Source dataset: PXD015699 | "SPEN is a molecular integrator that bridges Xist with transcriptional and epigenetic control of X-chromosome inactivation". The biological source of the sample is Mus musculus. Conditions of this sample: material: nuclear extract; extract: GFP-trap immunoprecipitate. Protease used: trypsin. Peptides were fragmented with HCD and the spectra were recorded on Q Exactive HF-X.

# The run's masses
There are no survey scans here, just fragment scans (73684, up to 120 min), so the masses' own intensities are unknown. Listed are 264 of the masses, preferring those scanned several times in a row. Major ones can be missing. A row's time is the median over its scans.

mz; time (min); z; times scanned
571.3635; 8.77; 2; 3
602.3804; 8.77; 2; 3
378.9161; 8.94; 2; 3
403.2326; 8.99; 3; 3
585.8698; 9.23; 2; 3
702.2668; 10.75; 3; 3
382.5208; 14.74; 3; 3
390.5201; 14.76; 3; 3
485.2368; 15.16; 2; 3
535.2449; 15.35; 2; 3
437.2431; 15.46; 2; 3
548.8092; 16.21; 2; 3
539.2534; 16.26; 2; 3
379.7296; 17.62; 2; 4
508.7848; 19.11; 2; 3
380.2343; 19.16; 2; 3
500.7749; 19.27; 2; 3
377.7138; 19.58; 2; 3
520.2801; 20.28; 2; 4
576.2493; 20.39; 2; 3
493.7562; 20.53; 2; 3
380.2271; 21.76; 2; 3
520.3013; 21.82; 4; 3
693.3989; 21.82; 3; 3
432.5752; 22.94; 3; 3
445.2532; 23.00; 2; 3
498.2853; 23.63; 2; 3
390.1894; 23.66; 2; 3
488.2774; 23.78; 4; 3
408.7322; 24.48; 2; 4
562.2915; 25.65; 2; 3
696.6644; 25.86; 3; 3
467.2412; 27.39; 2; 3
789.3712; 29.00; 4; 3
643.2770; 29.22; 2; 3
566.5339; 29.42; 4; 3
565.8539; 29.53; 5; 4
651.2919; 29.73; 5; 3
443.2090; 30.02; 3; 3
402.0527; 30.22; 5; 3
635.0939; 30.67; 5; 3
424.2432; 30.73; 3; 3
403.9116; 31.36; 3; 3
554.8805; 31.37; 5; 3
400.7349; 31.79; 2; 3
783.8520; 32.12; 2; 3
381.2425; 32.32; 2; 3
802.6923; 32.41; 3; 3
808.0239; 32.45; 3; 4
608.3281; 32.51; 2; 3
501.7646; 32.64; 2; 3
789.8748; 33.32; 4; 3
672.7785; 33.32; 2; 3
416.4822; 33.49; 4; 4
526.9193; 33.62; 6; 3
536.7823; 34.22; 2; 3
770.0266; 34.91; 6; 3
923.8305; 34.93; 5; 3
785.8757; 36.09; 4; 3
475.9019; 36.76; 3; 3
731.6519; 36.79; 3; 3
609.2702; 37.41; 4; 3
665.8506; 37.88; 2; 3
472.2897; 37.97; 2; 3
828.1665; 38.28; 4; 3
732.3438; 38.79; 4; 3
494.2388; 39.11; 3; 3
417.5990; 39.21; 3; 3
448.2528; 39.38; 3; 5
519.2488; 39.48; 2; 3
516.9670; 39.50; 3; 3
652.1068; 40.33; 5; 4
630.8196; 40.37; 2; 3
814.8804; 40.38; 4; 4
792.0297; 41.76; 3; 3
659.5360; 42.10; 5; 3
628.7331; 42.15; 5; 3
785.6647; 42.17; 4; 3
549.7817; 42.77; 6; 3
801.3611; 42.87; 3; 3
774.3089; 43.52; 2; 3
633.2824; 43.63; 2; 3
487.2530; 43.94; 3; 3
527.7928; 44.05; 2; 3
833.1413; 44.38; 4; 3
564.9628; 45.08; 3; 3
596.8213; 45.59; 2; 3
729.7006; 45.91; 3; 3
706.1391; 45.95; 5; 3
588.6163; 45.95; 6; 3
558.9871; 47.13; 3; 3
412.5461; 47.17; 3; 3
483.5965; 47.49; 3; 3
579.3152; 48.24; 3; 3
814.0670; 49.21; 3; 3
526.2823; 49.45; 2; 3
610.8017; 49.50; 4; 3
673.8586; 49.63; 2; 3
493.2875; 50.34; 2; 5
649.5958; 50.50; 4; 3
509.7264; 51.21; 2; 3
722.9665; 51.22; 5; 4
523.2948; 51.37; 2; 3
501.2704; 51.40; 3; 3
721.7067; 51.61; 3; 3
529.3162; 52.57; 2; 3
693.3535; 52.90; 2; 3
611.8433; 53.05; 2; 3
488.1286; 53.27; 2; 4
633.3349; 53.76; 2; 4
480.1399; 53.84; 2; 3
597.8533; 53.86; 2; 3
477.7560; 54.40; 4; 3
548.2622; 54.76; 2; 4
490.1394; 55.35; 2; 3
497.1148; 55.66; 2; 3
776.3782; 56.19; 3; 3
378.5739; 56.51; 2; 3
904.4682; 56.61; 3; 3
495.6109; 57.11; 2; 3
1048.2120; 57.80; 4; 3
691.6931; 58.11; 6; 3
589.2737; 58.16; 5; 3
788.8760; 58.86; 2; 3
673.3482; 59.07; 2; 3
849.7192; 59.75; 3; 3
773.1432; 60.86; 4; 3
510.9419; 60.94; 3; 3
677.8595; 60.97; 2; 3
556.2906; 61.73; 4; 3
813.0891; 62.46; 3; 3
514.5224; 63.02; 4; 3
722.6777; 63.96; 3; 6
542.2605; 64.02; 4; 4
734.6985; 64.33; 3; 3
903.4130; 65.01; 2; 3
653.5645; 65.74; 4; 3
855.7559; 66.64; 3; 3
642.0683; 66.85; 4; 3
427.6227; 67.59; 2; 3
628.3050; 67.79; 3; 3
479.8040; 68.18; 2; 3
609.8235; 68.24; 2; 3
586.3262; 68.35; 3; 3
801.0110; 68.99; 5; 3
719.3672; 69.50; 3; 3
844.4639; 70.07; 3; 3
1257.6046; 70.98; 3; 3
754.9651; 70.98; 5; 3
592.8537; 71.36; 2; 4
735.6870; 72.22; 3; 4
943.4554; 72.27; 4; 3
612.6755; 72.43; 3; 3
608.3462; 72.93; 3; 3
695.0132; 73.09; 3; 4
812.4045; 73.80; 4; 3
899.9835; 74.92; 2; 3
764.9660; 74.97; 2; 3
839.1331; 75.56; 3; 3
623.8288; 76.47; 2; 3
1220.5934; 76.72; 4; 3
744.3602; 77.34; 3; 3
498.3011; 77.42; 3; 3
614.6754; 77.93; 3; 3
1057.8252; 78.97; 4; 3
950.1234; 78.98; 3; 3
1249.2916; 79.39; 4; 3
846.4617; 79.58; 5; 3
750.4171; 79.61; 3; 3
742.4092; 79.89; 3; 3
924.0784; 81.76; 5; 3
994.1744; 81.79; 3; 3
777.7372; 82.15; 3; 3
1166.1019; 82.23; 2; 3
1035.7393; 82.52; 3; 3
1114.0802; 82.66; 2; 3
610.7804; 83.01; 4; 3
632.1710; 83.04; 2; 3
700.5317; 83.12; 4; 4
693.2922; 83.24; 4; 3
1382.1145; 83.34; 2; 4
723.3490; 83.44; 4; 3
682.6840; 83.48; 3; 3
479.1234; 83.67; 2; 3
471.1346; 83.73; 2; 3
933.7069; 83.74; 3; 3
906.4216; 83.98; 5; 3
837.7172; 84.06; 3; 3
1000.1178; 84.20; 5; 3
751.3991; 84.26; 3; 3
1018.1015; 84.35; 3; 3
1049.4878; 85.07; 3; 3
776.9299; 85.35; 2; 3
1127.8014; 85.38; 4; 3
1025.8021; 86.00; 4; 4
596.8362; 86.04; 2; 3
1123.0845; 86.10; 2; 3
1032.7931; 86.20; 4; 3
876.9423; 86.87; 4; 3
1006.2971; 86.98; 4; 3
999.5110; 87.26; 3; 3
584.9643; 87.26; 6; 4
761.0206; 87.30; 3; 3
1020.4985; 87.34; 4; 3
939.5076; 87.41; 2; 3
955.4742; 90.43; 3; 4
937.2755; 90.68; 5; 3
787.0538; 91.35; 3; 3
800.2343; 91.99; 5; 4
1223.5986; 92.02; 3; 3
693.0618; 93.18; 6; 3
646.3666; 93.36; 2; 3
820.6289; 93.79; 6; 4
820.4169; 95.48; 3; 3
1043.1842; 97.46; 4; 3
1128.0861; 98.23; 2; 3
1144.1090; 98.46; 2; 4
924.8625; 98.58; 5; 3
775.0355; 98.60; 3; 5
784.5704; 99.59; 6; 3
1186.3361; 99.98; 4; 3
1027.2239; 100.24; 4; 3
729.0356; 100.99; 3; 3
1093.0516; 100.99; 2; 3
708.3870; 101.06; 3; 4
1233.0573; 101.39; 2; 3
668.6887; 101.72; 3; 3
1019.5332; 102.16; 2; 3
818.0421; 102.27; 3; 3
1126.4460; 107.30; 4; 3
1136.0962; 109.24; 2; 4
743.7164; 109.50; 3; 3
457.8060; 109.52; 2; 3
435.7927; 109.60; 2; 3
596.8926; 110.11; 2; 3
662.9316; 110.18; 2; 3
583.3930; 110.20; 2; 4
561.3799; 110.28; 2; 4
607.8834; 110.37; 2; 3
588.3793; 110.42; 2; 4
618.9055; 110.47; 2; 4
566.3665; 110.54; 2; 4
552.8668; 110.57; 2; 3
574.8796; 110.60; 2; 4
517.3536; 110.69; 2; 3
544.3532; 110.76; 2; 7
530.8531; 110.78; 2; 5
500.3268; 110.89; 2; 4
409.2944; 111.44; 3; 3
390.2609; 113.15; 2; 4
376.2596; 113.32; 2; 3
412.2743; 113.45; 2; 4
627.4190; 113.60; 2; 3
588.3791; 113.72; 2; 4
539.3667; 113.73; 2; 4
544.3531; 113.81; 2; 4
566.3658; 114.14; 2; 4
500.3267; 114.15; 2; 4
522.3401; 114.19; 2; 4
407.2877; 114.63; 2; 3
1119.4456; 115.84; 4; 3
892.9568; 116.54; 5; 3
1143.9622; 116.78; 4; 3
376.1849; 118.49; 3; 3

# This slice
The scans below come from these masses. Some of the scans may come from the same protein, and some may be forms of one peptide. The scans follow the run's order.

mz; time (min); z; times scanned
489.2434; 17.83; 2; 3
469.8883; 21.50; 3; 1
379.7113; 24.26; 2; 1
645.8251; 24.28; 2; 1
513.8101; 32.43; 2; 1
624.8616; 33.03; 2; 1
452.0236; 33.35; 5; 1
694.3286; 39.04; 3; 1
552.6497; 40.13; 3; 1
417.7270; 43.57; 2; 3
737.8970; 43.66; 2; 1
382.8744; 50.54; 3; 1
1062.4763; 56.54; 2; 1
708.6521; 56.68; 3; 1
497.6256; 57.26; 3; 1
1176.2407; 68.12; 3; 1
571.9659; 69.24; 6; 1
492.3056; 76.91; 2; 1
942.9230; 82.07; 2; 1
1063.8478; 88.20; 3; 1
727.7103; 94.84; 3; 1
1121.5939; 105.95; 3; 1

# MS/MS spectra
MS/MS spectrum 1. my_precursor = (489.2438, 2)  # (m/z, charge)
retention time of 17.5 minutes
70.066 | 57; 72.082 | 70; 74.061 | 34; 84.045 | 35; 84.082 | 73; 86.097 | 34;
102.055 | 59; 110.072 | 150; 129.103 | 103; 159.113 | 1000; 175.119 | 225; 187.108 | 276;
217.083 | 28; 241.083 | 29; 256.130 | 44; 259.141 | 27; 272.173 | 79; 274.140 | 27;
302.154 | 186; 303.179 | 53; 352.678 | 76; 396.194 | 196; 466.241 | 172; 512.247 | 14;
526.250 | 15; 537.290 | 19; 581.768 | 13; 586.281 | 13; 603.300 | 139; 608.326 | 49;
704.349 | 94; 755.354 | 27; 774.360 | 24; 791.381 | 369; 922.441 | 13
Marked peaks: 159.113 a2 | 791.381 y6 | 187.108 b2 | 175.119 y1 | 396.194 y6^2 | 302.154 y4^2 | 466.241 y3 | 110.072 Imm-H | 603.300 y4 | 704.349 y5 | 352.678 y5^2 | 72.082 Imm-V | 303.179 y2 | 256.130 b3-H2O | 84.045 Imm-Q-NH3 | 74.061 Imm-T | 274.140 b3 | 774.360 y6-NH3 | 512.247 b5
Peptide: SVSTHYQR, 99%

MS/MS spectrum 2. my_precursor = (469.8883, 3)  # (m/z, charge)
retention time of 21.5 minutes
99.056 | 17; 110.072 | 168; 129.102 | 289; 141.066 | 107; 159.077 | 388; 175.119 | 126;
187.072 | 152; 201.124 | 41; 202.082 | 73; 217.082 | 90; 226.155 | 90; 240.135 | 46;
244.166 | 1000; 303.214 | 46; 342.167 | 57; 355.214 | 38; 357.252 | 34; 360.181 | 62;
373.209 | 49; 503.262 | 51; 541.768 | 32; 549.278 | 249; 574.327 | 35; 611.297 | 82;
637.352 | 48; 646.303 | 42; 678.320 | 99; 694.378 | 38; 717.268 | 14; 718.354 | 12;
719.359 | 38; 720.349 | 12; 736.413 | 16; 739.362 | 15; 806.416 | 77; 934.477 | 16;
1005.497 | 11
Marked peaks: 159.077 a2 | 549.278 y4 | 187.072 b2 | 175.119 y1 | 678.320 y5 | 611.297 y10^2 | 806.416 y6 | 503.262 y8^2 | 934.477 y7
Peptide: DASEAQKEPNYR, 99%

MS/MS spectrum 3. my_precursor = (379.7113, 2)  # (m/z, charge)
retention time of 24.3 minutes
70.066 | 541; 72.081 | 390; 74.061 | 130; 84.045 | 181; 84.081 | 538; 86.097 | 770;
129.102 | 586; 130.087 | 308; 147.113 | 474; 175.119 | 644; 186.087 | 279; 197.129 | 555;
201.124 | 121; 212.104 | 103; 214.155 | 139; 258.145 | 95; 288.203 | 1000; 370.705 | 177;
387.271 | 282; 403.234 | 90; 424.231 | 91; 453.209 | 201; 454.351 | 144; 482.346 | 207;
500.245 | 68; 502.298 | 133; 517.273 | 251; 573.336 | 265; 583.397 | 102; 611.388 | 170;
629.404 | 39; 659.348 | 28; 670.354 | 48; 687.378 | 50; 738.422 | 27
Marked peaks: 288.203 y2 | 86.097 Imm-L/I | 175.119 y1 | 72.081 Imm-V | 387.271 y3 | 186.087 b2 | 573.336 y5 | 453.209 b5-H2O | 370.705 p-H2O^2 | 502.298 y4 | 687.378 y6 | 670.354 y6-NH3
Peptide: ANADVIR, 99%

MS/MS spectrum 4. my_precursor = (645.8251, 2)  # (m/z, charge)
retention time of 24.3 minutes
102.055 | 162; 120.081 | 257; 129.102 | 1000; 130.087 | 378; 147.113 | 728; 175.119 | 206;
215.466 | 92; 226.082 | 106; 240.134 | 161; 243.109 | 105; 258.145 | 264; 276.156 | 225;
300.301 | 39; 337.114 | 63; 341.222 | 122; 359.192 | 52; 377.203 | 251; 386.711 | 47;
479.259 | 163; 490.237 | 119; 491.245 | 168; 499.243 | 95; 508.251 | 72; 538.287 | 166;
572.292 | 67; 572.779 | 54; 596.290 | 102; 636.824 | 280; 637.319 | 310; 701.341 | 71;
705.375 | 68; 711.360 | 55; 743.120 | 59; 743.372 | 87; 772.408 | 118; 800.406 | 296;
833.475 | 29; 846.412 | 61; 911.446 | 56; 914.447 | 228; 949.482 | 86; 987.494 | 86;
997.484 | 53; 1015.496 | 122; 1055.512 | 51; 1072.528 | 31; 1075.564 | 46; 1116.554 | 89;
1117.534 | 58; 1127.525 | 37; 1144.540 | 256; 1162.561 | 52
Marked peaks: 129.102 y1-H2O | 147.113 y1 | 130.087 y1-NH3 | 637.319 p-NH3^2 | 800.406 b8 | 636.824 p-H2O^2 | 258.145 y2-H2O | 120.081 Imm-F | 1144.540 b11 | 377.203 y3 | 914.447 b9 | 276.156 y2 | 491.245 y4 | 479.259 y9^2 | 102.055 Imm-E | 1015.496 b10 | 490.237 b4 | 772.408 a8 | 499.243 b10-H2O^2 | 987.494 a10 | 508.251 b10^2 | 701.341 b7 | 572.292 y11^2 | 572.779 b11^2 | 997.484 b10-H2O | 359.192 y3-H2O | 1055.512 y10-NH3 | 1072.528 y10
Peptide: FADRGPGVNTEK, 99%

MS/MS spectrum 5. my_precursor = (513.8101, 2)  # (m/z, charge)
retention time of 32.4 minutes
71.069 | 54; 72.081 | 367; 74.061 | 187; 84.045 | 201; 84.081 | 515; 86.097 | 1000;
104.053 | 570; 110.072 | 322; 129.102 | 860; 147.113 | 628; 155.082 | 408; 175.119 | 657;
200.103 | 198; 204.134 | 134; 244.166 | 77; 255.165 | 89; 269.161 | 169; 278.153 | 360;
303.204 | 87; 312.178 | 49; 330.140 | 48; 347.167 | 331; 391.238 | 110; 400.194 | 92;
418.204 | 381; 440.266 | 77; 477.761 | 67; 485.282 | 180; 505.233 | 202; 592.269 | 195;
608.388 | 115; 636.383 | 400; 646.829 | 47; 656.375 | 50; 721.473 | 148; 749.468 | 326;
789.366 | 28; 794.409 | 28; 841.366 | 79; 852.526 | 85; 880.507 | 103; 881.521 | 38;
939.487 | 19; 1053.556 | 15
Marked peaks: 86.097 Imm-L/I | 129.102 y1-H2O | 147.113 y1 | 104.053 Imm-M | 84.081 Imm-K-NH3 | 636.383 b6 | 72.081 Imm-V | 278.153 y2 | 749.468 b7 | 269.161 b5^2 | 721.473 a7 | 608.388 a6 | 391.238 y3 | 880.507 b8 | 440.266 b4 | 656.375 y6-H2O
Peptide: RVPSPVLMK, 99%

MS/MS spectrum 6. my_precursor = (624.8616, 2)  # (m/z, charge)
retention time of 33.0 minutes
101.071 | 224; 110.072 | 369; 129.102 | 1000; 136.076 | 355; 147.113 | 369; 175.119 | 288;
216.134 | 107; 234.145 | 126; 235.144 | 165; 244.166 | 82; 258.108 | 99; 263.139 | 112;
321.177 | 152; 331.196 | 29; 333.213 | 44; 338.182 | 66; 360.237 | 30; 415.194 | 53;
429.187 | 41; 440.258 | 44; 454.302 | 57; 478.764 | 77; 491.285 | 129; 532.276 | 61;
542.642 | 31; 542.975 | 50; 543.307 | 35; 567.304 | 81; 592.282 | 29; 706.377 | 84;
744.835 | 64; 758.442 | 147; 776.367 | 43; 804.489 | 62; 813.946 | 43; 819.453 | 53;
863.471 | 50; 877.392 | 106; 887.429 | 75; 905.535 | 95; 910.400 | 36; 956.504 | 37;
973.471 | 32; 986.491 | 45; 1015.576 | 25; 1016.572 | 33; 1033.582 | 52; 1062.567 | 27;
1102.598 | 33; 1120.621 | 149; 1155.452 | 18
Marked peaks: 129.102 y1-H2O | 147.113 y1 | 101.071 Imm-Q | 321.177 y3 | 1120.621 y11 | 758.442 b7 | 491.285 y5 | 234.145 y2 | 216.134 b2 | 905.535 y9 | 804.489 y8 | 532.276 b5 | 1033.582 y10 | 1102.598 b11 | 1016.572 y10-NH3 | 1015.576 b10
Peptide: KSQTSILGLSSK, 99%

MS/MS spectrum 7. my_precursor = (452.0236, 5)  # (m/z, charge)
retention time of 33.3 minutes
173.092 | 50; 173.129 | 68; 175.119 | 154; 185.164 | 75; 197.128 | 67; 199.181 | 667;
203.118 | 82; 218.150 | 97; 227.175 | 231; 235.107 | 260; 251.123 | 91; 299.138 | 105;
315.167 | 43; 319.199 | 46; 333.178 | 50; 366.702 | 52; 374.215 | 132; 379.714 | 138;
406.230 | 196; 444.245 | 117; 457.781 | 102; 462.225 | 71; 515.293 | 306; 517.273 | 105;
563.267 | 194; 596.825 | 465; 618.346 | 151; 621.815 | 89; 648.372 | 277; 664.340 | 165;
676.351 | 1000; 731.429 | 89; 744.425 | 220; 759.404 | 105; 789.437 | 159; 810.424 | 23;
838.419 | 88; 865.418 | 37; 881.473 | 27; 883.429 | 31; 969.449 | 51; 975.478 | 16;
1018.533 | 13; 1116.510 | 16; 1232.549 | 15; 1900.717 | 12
Marked peaks: 744.425 y8 | 406.230 y4 | 218.150 y2 | 969.449 b19^2 | 319.199 y3 | 881.473 y9 | 1018.533 y10
Peptide: GSDFMFGEKAPAHHPAAVSTAK, 90%
Further peaks fit a co-eluting peptide: IILTEEGK [z=2] - 227.175 b2 | 333.178 y3 | 563.267 y5 | 676.351 y6 | 789.437 y7

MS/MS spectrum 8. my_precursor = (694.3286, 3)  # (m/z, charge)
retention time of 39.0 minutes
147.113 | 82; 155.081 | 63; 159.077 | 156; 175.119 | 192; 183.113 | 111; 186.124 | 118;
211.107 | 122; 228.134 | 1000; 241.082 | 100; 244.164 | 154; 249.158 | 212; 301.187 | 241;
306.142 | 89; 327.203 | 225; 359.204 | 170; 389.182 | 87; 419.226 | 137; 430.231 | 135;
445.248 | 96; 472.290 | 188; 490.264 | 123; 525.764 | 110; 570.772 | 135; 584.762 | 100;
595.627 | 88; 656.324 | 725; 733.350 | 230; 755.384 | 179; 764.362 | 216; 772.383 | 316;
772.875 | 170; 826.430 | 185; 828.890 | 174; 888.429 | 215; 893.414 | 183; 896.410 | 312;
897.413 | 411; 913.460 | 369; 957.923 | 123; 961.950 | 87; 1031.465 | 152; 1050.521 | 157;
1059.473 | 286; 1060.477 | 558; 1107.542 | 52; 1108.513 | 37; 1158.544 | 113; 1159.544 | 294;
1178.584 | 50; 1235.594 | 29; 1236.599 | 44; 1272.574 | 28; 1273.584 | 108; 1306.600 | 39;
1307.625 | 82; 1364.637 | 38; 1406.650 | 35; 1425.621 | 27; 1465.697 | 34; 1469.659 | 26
Marked peaks: 656.324 y6 | 913.460 y9 | 772.383 y15^2 | 301.187 y3 | 888.429 y17^2 | 826.430 y8 | 755.384 y7 | 828.890 y16-H2O^2 | 1050.521 y10 | 159.077 b2 | 244.164 y2 | 1031.465 b10 | 430.231 y4 | 525.764 y10^2 | 584.762 b11^2 | 306.142 b3 | 961.950 y18^2 | 389.182 b4-H2O | 147.113 y1 | 1307.625 y13 | 1107.542 y11 | 1178.584 y12
Peptide: SAFTMHVEAGHSAVPEEGPK, 99%

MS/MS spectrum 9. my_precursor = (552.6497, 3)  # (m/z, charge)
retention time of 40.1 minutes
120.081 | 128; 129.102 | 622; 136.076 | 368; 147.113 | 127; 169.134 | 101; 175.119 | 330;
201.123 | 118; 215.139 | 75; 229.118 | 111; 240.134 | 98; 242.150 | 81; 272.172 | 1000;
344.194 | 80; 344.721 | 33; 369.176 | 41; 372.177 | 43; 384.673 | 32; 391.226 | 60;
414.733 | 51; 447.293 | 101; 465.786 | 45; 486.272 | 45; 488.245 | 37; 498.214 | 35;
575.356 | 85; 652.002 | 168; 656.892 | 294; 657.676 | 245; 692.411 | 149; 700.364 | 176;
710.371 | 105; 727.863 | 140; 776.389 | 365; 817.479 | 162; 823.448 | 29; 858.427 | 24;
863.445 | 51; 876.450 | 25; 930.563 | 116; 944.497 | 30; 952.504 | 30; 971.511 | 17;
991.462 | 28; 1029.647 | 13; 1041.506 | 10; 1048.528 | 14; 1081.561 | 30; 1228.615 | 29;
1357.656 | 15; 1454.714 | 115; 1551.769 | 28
Marked peaks: 129.102 y1-H2O | 136.076 Imm-Y | 817.479 b7 | 147.113 y1 | 201.123 a2 | 930.563 b8 | 229.118 b2 | 465.786 b8^2
Peptide: EVAKIIYIVHDEVK, 45%; something unlisted, 55%

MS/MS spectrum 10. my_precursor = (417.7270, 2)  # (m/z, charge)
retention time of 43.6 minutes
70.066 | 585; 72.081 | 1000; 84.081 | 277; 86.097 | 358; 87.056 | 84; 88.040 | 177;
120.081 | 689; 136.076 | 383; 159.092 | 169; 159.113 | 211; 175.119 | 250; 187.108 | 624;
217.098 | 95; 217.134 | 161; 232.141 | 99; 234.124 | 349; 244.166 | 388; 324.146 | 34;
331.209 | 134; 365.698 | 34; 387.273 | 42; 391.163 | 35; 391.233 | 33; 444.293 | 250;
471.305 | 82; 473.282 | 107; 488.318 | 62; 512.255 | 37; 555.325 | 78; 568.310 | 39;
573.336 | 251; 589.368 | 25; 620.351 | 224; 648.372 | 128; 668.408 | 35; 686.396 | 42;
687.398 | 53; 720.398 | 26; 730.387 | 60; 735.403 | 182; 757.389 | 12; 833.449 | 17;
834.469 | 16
Marked peaks: 72.081 Imm-V | 120.081 Imm-F | 86.097 Imm-L/I | 234.124 a2 | 573.336 y5 | 175.119 y1 | 444.293 y4 | 331.209 y3 | 232.141 y2 | 87.056 a1 | 555.325 y5-H2O | 391.163 b3 | 720.398 y6
Peptide: NFELVGR, 99%

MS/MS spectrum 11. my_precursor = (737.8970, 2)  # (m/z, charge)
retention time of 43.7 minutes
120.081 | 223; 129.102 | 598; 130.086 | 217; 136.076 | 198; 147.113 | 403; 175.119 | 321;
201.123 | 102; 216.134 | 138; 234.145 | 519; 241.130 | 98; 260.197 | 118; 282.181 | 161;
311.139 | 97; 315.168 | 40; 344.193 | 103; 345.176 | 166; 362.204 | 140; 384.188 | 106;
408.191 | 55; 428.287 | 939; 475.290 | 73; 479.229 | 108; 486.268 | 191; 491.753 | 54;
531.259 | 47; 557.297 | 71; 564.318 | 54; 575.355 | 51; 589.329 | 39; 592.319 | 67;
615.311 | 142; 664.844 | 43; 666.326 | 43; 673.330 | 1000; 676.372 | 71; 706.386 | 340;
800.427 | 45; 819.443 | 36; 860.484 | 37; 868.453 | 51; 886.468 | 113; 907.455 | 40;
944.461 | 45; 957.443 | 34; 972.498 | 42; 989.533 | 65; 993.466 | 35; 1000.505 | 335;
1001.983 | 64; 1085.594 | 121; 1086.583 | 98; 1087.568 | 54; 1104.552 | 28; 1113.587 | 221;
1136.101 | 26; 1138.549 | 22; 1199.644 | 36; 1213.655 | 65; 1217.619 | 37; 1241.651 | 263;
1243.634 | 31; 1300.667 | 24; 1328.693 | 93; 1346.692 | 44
Marked peaks: 129.102 y1-H2O | 234.145 y2 | 147.113 y1 | 1000.505 b9 | 1241.651 b11 | 1113.587 b10 | 130.086 y1-NH3 | 486.268 b4 | 345.176 y3-NH3 | 615.311 b5 | 362.204 y3 | 216.134 y2-H2O | 1085.594 a10 | 886.468 b8 | 344.193 y3-H2O | 241.130 b2-NH3 | 1328.693 b12 | 475.290 y4 | 676.372 y6 | 557.297 b10^2 | 1213.655 a11 | 989.533 y9 | 491.753 b9-H2O^2 | 868.453 b8-H2O | 664.844 b12^2 | 972.498 y9-NH3 | 315.168 int(SNL) | 589.329 y5 | 1217.619 y11 | 860.484 y8 | 1199.644 y11-H2O | 1104.552 y10
Peptide: TRIDEIASNLQSK, 99%

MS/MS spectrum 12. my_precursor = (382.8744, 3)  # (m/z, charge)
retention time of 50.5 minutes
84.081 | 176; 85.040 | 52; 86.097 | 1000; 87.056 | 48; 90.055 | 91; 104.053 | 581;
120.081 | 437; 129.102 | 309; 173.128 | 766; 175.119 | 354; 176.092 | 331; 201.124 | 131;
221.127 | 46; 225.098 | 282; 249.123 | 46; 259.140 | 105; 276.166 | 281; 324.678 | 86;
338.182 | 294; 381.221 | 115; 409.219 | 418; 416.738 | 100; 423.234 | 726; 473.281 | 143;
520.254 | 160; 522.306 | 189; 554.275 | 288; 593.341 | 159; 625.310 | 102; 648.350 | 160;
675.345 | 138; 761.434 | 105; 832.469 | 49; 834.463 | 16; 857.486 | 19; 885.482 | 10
Marked peaks: 86.097 Imm-L/I | 423.234 y3 | 104.053 Imm-M | 120.081 Imm-F | 409.219 b4 | 175.119 y1 | 338.182 b3 | 554.275 y4 | 225.098 b2 | 276.166 y2 | 522.306 b5 | 593.341 b6 | 381.221 a4 | 259.140 y2-NH3 | 625.310 y5 | 249.123 int(FT) | 221.127 int(FT-CO)
Peptide: SHLALAMFTR, 99%

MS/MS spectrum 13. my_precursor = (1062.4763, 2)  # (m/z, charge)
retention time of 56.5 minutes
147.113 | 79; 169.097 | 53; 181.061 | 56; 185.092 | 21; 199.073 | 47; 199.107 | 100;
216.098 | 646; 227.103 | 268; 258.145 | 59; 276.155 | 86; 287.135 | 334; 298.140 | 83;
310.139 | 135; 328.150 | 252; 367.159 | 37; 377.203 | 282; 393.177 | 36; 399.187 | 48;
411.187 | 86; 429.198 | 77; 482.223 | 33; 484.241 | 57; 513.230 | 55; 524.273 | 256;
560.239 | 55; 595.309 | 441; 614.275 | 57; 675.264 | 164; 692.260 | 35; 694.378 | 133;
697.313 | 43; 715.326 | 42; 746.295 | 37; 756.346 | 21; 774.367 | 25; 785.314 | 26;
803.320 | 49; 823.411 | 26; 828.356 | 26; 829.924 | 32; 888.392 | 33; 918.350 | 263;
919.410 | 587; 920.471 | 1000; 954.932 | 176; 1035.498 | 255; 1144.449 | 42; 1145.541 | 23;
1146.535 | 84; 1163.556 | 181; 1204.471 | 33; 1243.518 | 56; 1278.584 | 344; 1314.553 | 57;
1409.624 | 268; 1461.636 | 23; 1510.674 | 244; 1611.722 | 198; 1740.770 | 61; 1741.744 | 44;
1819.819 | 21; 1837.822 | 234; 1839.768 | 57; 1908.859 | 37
Marked peaks: 920.471 y8 | 216.098 b2 | 919.410 y16^2 | 595.309 y5 | 1278.584 y11 | 287.135 b3 | 377.203 y3 | 227.103 int(PE) | 1409.624 y12 | 524.273 y4 | 1035.498 y9 | 328.150 int(PET) | 1510.674 y13 | 1837.822 y16 | 1611.722 y14 | 1163.556 y10 | 954.932 y17^2 | 675.264 int(PETTMD) | 310.139 int(PET-H2O) | 694.378 y6 | 199.107 int(PE-CO) | 276.155 y2 | 1146.535 y10-NH3 | 298.140 int(APE) | 147.113 y1 | 429.198 int(PETT) | 1740.770 y15 | 258.145 y2-H2O | 614.275 b6 | 513.230 b5 | 560.239 int(PETTM) | 169.097 int(AP) | 399.187 int(APET) | 199.073 b2-NH3 | 697.313 b7-H2O | 715.326 b7 | 1908.859 y17 | 367.159 b4-NH3 | 1204.471 b11 | 828.356 b8-H2O | 1145.541 y10-H2O | 1819.819 y16-H2O
Peptide: SQAPETTMDQDPEVAFTEK, 99%

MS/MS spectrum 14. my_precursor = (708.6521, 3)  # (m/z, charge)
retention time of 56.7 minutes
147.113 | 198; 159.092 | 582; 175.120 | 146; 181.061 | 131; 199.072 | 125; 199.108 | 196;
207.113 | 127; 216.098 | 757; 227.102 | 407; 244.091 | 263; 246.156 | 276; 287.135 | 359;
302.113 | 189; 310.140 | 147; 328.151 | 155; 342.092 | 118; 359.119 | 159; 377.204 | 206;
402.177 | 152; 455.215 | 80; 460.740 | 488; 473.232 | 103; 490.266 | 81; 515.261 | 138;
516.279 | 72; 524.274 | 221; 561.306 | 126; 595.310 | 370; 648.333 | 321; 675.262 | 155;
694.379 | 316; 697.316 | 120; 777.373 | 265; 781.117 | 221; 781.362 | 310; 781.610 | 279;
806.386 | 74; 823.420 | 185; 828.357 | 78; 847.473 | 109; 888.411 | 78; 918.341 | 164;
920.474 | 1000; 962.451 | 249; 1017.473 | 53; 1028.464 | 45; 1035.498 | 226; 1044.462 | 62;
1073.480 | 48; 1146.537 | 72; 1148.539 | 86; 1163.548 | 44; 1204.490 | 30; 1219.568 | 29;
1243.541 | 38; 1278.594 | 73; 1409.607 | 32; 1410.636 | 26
The same neutral mass as scan 13, at another charge and at about the same time. Recurring here: that scan's y4, y5, y6, y8, y9, y10, y11 and y12.
Marked peaks: 920.474 y8 | 216.098 b2 | 460.740 y8^2 | 227.102 int(PE) | 595.310 y5 | 287.135 b3 | 694.379 y6 | 244.091 int(DQ) | 1035.498 y9 | 524.274 y4 | 377.204 y3 | 147.113 y1 | 199.108 int(PE-CO) | 823.420 y7 | 359.119 int(DQD) | 675.262 int(PETTMD) | 328.151 int(PET) | 310.140 int(PET-H2O) | 199.072 b2-NH3 | 697.316 b7-H2O | 828.357 b8-H2O | 806.386 y7-NH3 | 1278.594 y11 | 1146.537 y10-NH3 | 1163.548 y10 | 1409.607 y12 | 1204.490 b11
Peptide: SQAPETTMDQDPEVAFTEK, 99%

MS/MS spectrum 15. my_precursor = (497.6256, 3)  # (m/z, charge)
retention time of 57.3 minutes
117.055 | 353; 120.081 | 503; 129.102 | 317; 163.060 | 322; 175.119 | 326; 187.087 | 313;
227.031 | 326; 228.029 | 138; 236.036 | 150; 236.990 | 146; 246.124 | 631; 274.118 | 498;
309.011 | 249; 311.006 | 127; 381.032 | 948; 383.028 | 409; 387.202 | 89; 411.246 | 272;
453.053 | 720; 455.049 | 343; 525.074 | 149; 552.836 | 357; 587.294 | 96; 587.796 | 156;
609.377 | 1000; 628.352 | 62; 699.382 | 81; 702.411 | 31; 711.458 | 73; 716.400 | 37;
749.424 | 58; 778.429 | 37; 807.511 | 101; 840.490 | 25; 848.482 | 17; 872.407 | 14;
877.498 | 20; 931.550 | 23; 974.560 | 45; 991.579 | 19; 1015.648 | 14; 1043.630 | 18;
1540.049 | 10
Marked peaks: 609.377 y10^2 | 246.124 a2 | 274.118 b2 | 552.836 y9^2 | 175.119 y1 | 411.246 y3 | 387.202 b3 | 974.560 y8-NH3 | 778.429 y6-NH3 | 702.411 y11^2 | 877.498 y7-NH3 | 991.579 y8
Peptide: SWLLPVIRDHVR, 99%

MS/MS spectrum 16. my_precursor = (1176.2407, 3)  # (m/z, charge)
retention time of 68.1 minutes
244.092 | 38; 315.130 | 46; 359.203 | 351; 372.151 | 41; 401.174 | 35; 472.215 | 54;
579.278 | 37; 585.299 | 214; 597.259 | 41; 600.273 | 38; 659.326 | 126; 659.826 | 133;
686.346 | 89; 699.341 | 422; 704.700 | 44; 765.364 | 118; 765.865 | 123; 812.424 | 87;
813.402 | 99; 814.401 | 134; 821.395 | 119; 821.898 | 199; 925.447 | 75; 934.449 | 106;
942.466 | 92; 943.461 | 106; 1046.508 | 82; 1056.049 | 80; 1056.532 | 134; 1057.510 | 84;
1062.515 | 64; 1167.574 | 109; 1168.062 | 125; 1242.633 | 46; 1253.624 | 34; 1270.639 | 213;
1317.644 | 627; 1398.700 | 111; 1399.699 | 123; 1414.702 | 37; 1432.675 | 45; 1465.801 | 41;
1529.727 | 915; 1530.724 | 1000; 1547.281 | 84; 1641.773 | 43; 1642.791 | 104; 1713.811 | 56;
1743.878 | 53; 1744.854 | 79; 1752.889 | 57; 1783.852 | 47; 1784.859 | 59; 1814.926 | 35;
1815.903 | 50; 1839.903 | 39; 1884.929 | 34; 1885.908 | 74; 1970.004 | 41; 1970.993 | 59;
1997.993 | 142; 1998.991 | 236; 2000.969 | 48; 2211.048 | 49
Marked peaks: 1530.724 y14+i | 1529.727 y14 | 1317.644 y12 | 699.341 y6 | 359.203 y3 | 1998.991 b18+i | 585.299 b5 | 1270.639 b11 | 821.898 y15^2 | 1997.993 b18 | 814.401 b7 | 659.826 y12^2+i | 659.326 y12^2 | 765.865 y14^2+i | 1399.699 b12+i | 821.395 b14^2 | 765.364 y14^2 | 1398.700 b12 | 934.449 b17-NH3^2 | 943.461 y18^2 | 1642.791 y15 | 813.402 y15-NH3^2 | 942.466 b8 | 686.346 b6 | 812.424 y7 | 925.447 b8-NH3 | 1885.908 y18 | 1062.515 y9 | 1970.993 a18+i | 1784.859 b16+i | 472.215 b4 | 1743.878 y16 | 1783.852 b16 | 315.130 int(NEA) | 1432.675 y13 | 1641.773 b14 | 1970.004 a18 | 372.151 int(QNE) | 244.092 int(NE) | 579.278 b10^2 | 1414.702 b26^2 | 1814.926 y17 | 401.174 b3 | 1884.929 b17 | 1253.624 b11-NH3
Peptide: REDAITQQNTIQNEAATLPDPGTSYLPQDPSR, 99%

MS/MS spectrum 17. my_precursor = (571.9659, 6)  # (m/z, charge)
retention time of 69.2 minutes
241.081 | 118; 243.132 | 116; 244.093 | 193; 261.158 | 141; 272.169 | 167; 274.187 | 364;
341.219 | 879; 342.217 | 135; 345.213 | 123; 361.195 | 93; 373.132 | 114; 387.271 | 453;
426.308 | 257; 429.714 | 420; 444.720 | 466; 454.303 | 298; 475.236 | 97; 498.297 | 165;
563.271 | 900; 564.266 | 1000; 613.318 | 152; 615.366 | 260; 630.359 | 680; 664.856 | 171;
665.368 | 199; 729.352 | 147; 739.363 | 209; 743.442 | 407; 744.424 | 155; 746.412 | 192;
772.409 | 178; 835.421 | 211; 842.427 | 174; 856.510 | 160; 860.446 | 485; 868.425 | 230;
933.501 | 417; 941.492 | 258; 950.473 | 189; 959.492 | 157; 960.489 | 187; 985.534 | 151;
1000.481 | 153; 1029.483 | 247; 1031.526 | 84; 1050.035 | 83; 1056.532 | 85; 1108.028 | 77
Marked peaks: nothing assigned
Peptide: no reliable match

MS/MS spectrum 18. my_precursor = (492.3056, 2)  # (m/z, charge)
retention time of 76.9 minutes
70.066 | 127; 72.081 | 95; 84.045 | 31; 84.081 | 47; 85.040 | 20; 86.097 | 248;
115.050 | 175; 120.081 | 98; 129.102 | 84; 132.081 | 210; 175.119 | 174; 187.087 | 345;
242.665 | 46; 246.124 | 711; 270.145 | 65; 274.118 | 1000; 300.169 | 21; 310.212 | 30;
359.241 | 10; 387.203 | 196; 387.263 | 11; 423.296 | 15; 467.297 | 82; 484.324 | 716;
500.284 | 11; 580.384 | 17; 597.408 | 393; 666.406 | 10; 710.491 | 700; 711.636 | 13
Relative to scan 15, this peptide measures about 507.26 Da lighter. The peaks in common include that scan's b2, b3 and y1. Moved by the same mass: that scan's y8 to 484.324 (y4 here).
Marked peaks: 274.118 b2 | 484.324 y4 | 246.124 a2 | 710.491 y6 | 597.408 y5 | 86.097 Imm-L/I | 387.203 b3 | 175.119 y1 | 70.066 Imm-P | 72.081 Imm-V | 467.297 y4-NH3 | 242.665 y4^2 | 310.212 int(LPV) | 300.169 int(WL) | 580.384 y5-NH3 | 423.296 int(LLPV) | 500.284 b4
Peptide: SWLLPVIR, 95%

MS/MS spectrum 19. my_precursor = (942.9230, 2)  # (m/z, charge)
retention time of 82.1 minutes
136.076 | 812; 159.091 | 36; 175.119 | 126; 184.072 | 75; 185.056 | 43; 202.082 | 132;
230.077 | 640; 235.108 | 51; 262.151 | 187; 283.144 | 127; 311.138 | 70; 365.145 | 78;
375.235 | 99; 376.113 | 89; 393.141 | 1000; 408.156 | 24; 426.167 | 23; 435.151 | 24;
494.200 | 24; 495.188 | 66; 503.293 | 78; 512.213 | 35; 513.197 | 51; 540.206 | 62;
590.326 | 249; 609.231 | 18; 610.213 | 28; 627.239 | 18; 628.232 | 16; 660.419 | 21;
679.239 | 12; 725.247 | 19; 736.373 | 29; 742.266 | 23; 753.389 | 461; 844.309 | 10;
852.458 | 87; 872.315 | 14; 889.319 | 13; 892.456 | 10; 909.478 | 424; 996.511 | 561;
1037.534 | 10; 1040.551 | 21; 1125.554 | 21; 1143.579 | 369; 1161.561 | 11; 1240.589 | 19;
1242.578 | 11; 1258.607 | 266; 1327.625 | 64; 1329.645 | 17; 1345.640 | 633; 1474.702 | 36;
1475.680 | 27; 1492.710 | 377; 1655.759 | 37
Marked peaks: nothing assigned
Peptide: no reliable match

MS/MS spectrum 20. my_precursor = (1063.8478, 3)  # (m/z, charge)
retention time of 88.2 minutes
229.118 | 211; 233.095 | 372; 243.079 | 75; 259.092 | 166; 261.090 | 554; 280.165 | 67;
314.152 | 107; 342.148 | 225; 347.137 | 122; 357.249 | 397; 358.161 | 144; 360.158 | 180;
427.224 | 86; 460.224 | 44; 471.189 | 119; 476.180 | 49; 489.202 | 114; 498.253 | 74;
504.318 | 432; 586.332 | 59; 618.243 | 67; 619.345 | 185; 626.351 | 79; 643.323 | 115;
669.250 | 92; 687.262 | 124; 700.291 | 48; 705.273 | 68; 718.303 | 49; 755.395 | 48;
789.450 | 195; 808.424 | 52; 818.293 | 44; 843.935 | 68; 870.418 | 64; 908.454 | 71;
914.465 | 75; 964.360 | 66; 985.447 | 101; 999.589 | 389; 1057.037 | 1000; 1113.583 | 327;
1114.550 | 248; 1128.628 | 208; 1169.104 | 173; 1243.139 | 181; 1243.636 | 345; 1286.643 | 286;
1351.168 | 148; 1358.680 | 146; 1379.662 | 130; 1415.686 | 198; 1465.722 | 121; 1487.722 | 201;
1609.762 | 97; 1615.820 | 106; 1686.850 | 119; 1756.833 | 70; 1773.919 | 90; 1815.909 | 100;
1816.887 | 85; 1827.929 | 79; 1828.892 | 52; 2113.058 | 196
Marked peaks: 1057.037 y19^2 | 261.090 b2 | 504.318 y4 | 357.249 y3 | 999.589 y9 | 233.095 a2 | 1243.636 y22^2+i | 1113.583 y20^2 | 1286.643 y23^2 | 342.148 b3-H2O | 229.118 int(VE) | 1128.628 y10 | 1487.722 y13 | 1415.686 y25^2 | 2113.058 y19 | 789.450 y7 | 619.345 y5 | 1243.139 y22^2 | 360.158 b3 | 1169.104 y21-NH3^2 | 259.092 int(EE) | 1351.168 y24^2 | 1358.680 y12 | 358.161 int(VEE) | 687.262 b6-H2O | 347.137 int(SMQ) | 471.189 b4-H2O | 1686.850 y15 | 489.202 b4 | 1615.820 y14 | 1815.909 y16 | 626.351 int(PSIEAK) | 243.079 b2-H2O | 498.253 int(PSIEA) | 908.454 y16^2 | 843.935 y15^2 | 705.273 b6 | 618.243 b5 | 476.180 int(ESMQ) | 460.224 int(SMQL)
Peptide: EMVEESMQLPSIEAKEDDEPIGIDFPLK, 99%

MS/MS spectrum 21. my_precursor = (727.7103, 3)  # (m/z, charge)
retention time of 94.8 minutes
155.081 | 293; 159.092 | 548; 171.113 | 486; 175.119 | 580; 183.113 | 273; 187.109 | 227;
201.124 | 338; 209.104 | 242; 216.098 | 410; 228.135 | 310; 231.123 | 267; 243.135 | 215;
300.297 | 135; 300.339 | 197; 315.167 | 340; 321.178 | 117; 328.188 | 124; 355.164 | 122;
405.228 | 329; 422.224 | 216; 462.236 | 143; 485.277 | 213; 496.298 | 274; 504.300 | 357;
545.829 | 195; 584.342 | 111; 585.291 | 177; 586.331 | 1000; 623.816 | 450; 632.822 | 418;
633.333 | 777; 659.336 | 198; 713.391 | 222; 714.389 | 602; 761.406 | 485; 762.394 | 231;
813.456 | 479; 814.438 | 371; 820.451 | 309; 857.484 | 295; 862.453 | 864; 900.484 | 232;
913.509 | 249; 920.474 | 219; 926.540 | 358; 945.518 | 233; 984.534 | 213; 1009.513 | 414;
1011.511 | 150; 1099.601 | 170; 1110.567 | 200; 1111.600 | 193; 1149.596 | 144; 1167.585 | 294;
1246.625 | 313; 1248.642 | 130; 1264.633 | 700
Marked peaks: 862.453 y7 | 633.333 y5 | 1264.633 y11 | 714.389 b7-NH3 | 175.119 y1 | 159.092 Imm-W | 171.113 b2 | 761.406 y6 | 623.816 y11-H2O^2 | 632.822 y11^2 | 1009.513 y8 | 216.098 int(SQ) | 504.300 y4 | 315.167 int(VSQ) | 405.228 y3 | 1246.625 y11-H2O | 228.135 int(QV) | 1167.585 y10 | 155.081 int(PG) | 187.109 int(VS) | 713.391 b7-H2O | 485.277 b5 | 1110.567 y9 | 462.236 int(SQVF) | 584.342 b6
Peptide: GLVSQVFWPGTFTQEVMVR, 99%

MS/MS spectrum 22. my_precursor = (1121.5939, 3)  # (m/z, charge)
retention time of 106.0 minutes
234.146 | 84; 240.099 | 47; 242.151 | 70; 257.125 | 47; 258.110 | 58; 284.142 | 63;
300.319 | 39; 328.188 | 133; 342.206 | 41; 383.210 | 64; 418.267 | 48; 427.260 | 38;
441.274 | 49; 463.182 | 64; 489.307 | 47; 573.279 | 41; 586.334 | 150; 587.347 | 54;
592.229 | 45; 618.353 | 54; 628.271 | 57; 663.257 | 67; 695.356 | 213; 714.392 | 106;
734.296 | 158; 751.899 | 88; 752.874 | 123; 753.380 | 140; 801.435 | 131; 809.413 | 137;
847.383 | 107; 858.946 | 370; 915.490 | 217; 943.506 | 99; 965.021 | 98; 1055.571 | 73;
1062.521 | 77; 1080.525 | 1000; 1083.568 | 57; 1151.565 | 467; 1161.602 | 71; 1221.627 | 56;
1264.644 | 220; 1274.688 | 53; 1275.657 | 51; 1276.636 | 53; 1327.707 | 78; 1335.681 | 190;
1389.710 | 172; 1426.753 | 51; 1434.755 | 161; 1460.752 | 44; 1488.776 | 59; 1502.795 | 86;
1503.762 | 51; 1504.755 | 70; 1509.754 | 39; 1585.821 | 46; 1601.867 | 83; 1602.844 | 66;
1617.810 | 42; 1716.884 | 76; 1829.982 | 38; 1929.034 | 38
Marked peaks: 1080.525 y10 | 1151.565 y11 | 858.946 b16^2 | 1264.644 y12 | 915.490 b17^2 | 695.356 b13^2 | 1335.681 y13 | 1389.710 b13 | 1434.755 y14 | 328.188 b3 | 801.435 b15^2 | 965.021 b18^2 | 234.146 y2 | 1601.867 b15 | 1062.521 y10-H2O | 1716.884 b16 | 463.182 int(PYSD) | 1488.776 b14 | 618.353 y6 | 441.274 int(VLDL) | 418.267 y4 | 489.307 y5 | 592.229 int(PYSDE) | 342.206 int(LDL) | 427.260 int(DLVV) | 1829.982 b17 | 1929.034 b18
Peptide: VLDPASSDFTRLSVLDLVVALAPYSDEAAISK, 90%

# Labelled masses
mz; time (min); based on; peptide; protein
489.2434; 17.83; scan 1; SVSTHYQR; Znf462
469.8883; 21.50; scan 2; DASEAQKEPNYR; Znf462
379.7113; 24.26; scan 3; ANADVIR; Znf462
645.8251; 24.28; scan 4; FADRGPGVNTEK; Znf462
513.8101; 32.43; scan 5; RVPSPVLMK; Rrp12
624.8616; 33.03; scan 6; KSQTSILGLSSK; Znf462
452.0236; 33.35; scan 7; GSDFMFGEKAPAHHPAAVSTAK; Rrp12
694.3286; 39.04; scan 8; SAFTMHVEAGHSAVPEEGPK; Znf462
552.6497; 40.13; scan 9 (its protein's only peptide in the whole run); EVAKIIYIVHDEVK (only a guess); Psma3, if the peptide is right (rests on one peptide)
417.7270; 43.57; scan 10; NFELVGR; Znf462
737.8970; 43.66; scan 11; TRIDEIASNLQSK; Znf462
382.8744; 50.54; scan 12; SHLALAMFTR; Znf462
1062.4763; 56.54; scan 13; SQAPETTMDQDPEVAFTEK; Rrp12
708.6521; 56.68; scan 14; SQAPETTMDQDPEVAFTEK; Rrp12
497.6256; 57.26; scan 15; SWLLPVIRDHVR; Rrp12
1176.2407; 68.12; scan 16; REDAITQQNTIQNEAATLPDPGTSYLPQDPSR; Pawr
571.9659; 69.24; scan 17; unlabelled; -
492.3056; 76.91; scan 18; SWLLPVIR; Rrp12
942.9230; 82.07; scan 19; unlabelled; -
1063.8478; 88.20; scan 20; EMVEESMQLPSIEAKEDDEPIGIDFPLK; Znf462
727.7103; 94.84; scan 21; GLVSQVFWPGTFTQEVMVR; Cdyl
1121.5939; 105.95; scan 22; VLDPASSDFTRLSVLDLVVALAPYSDEAAISK; Rrp12

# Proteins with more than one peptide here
- Scans 1, 2, 3, 4, 6, 8, 10, 11, 12 and 20: 10 peptides of Zinc finger protein 462 (Znf462, B1AWL2). These scans cover residues 650-661, 687-699, 757-768, 849-856, 1211-1217, 2001-2010, 2222-2241, 2345-2351, 2390-2401 and 2444-2471 of its 2495 residues.
- Scans 5, 7, 13, 14, 15, 18 and 22: 6 peptides of RRP12-like protein (Rrp12, Q6P5B0). These scans cover residues 72-90, 177-185, 266-287, 568-579 and 741-772 of its 1295 residues.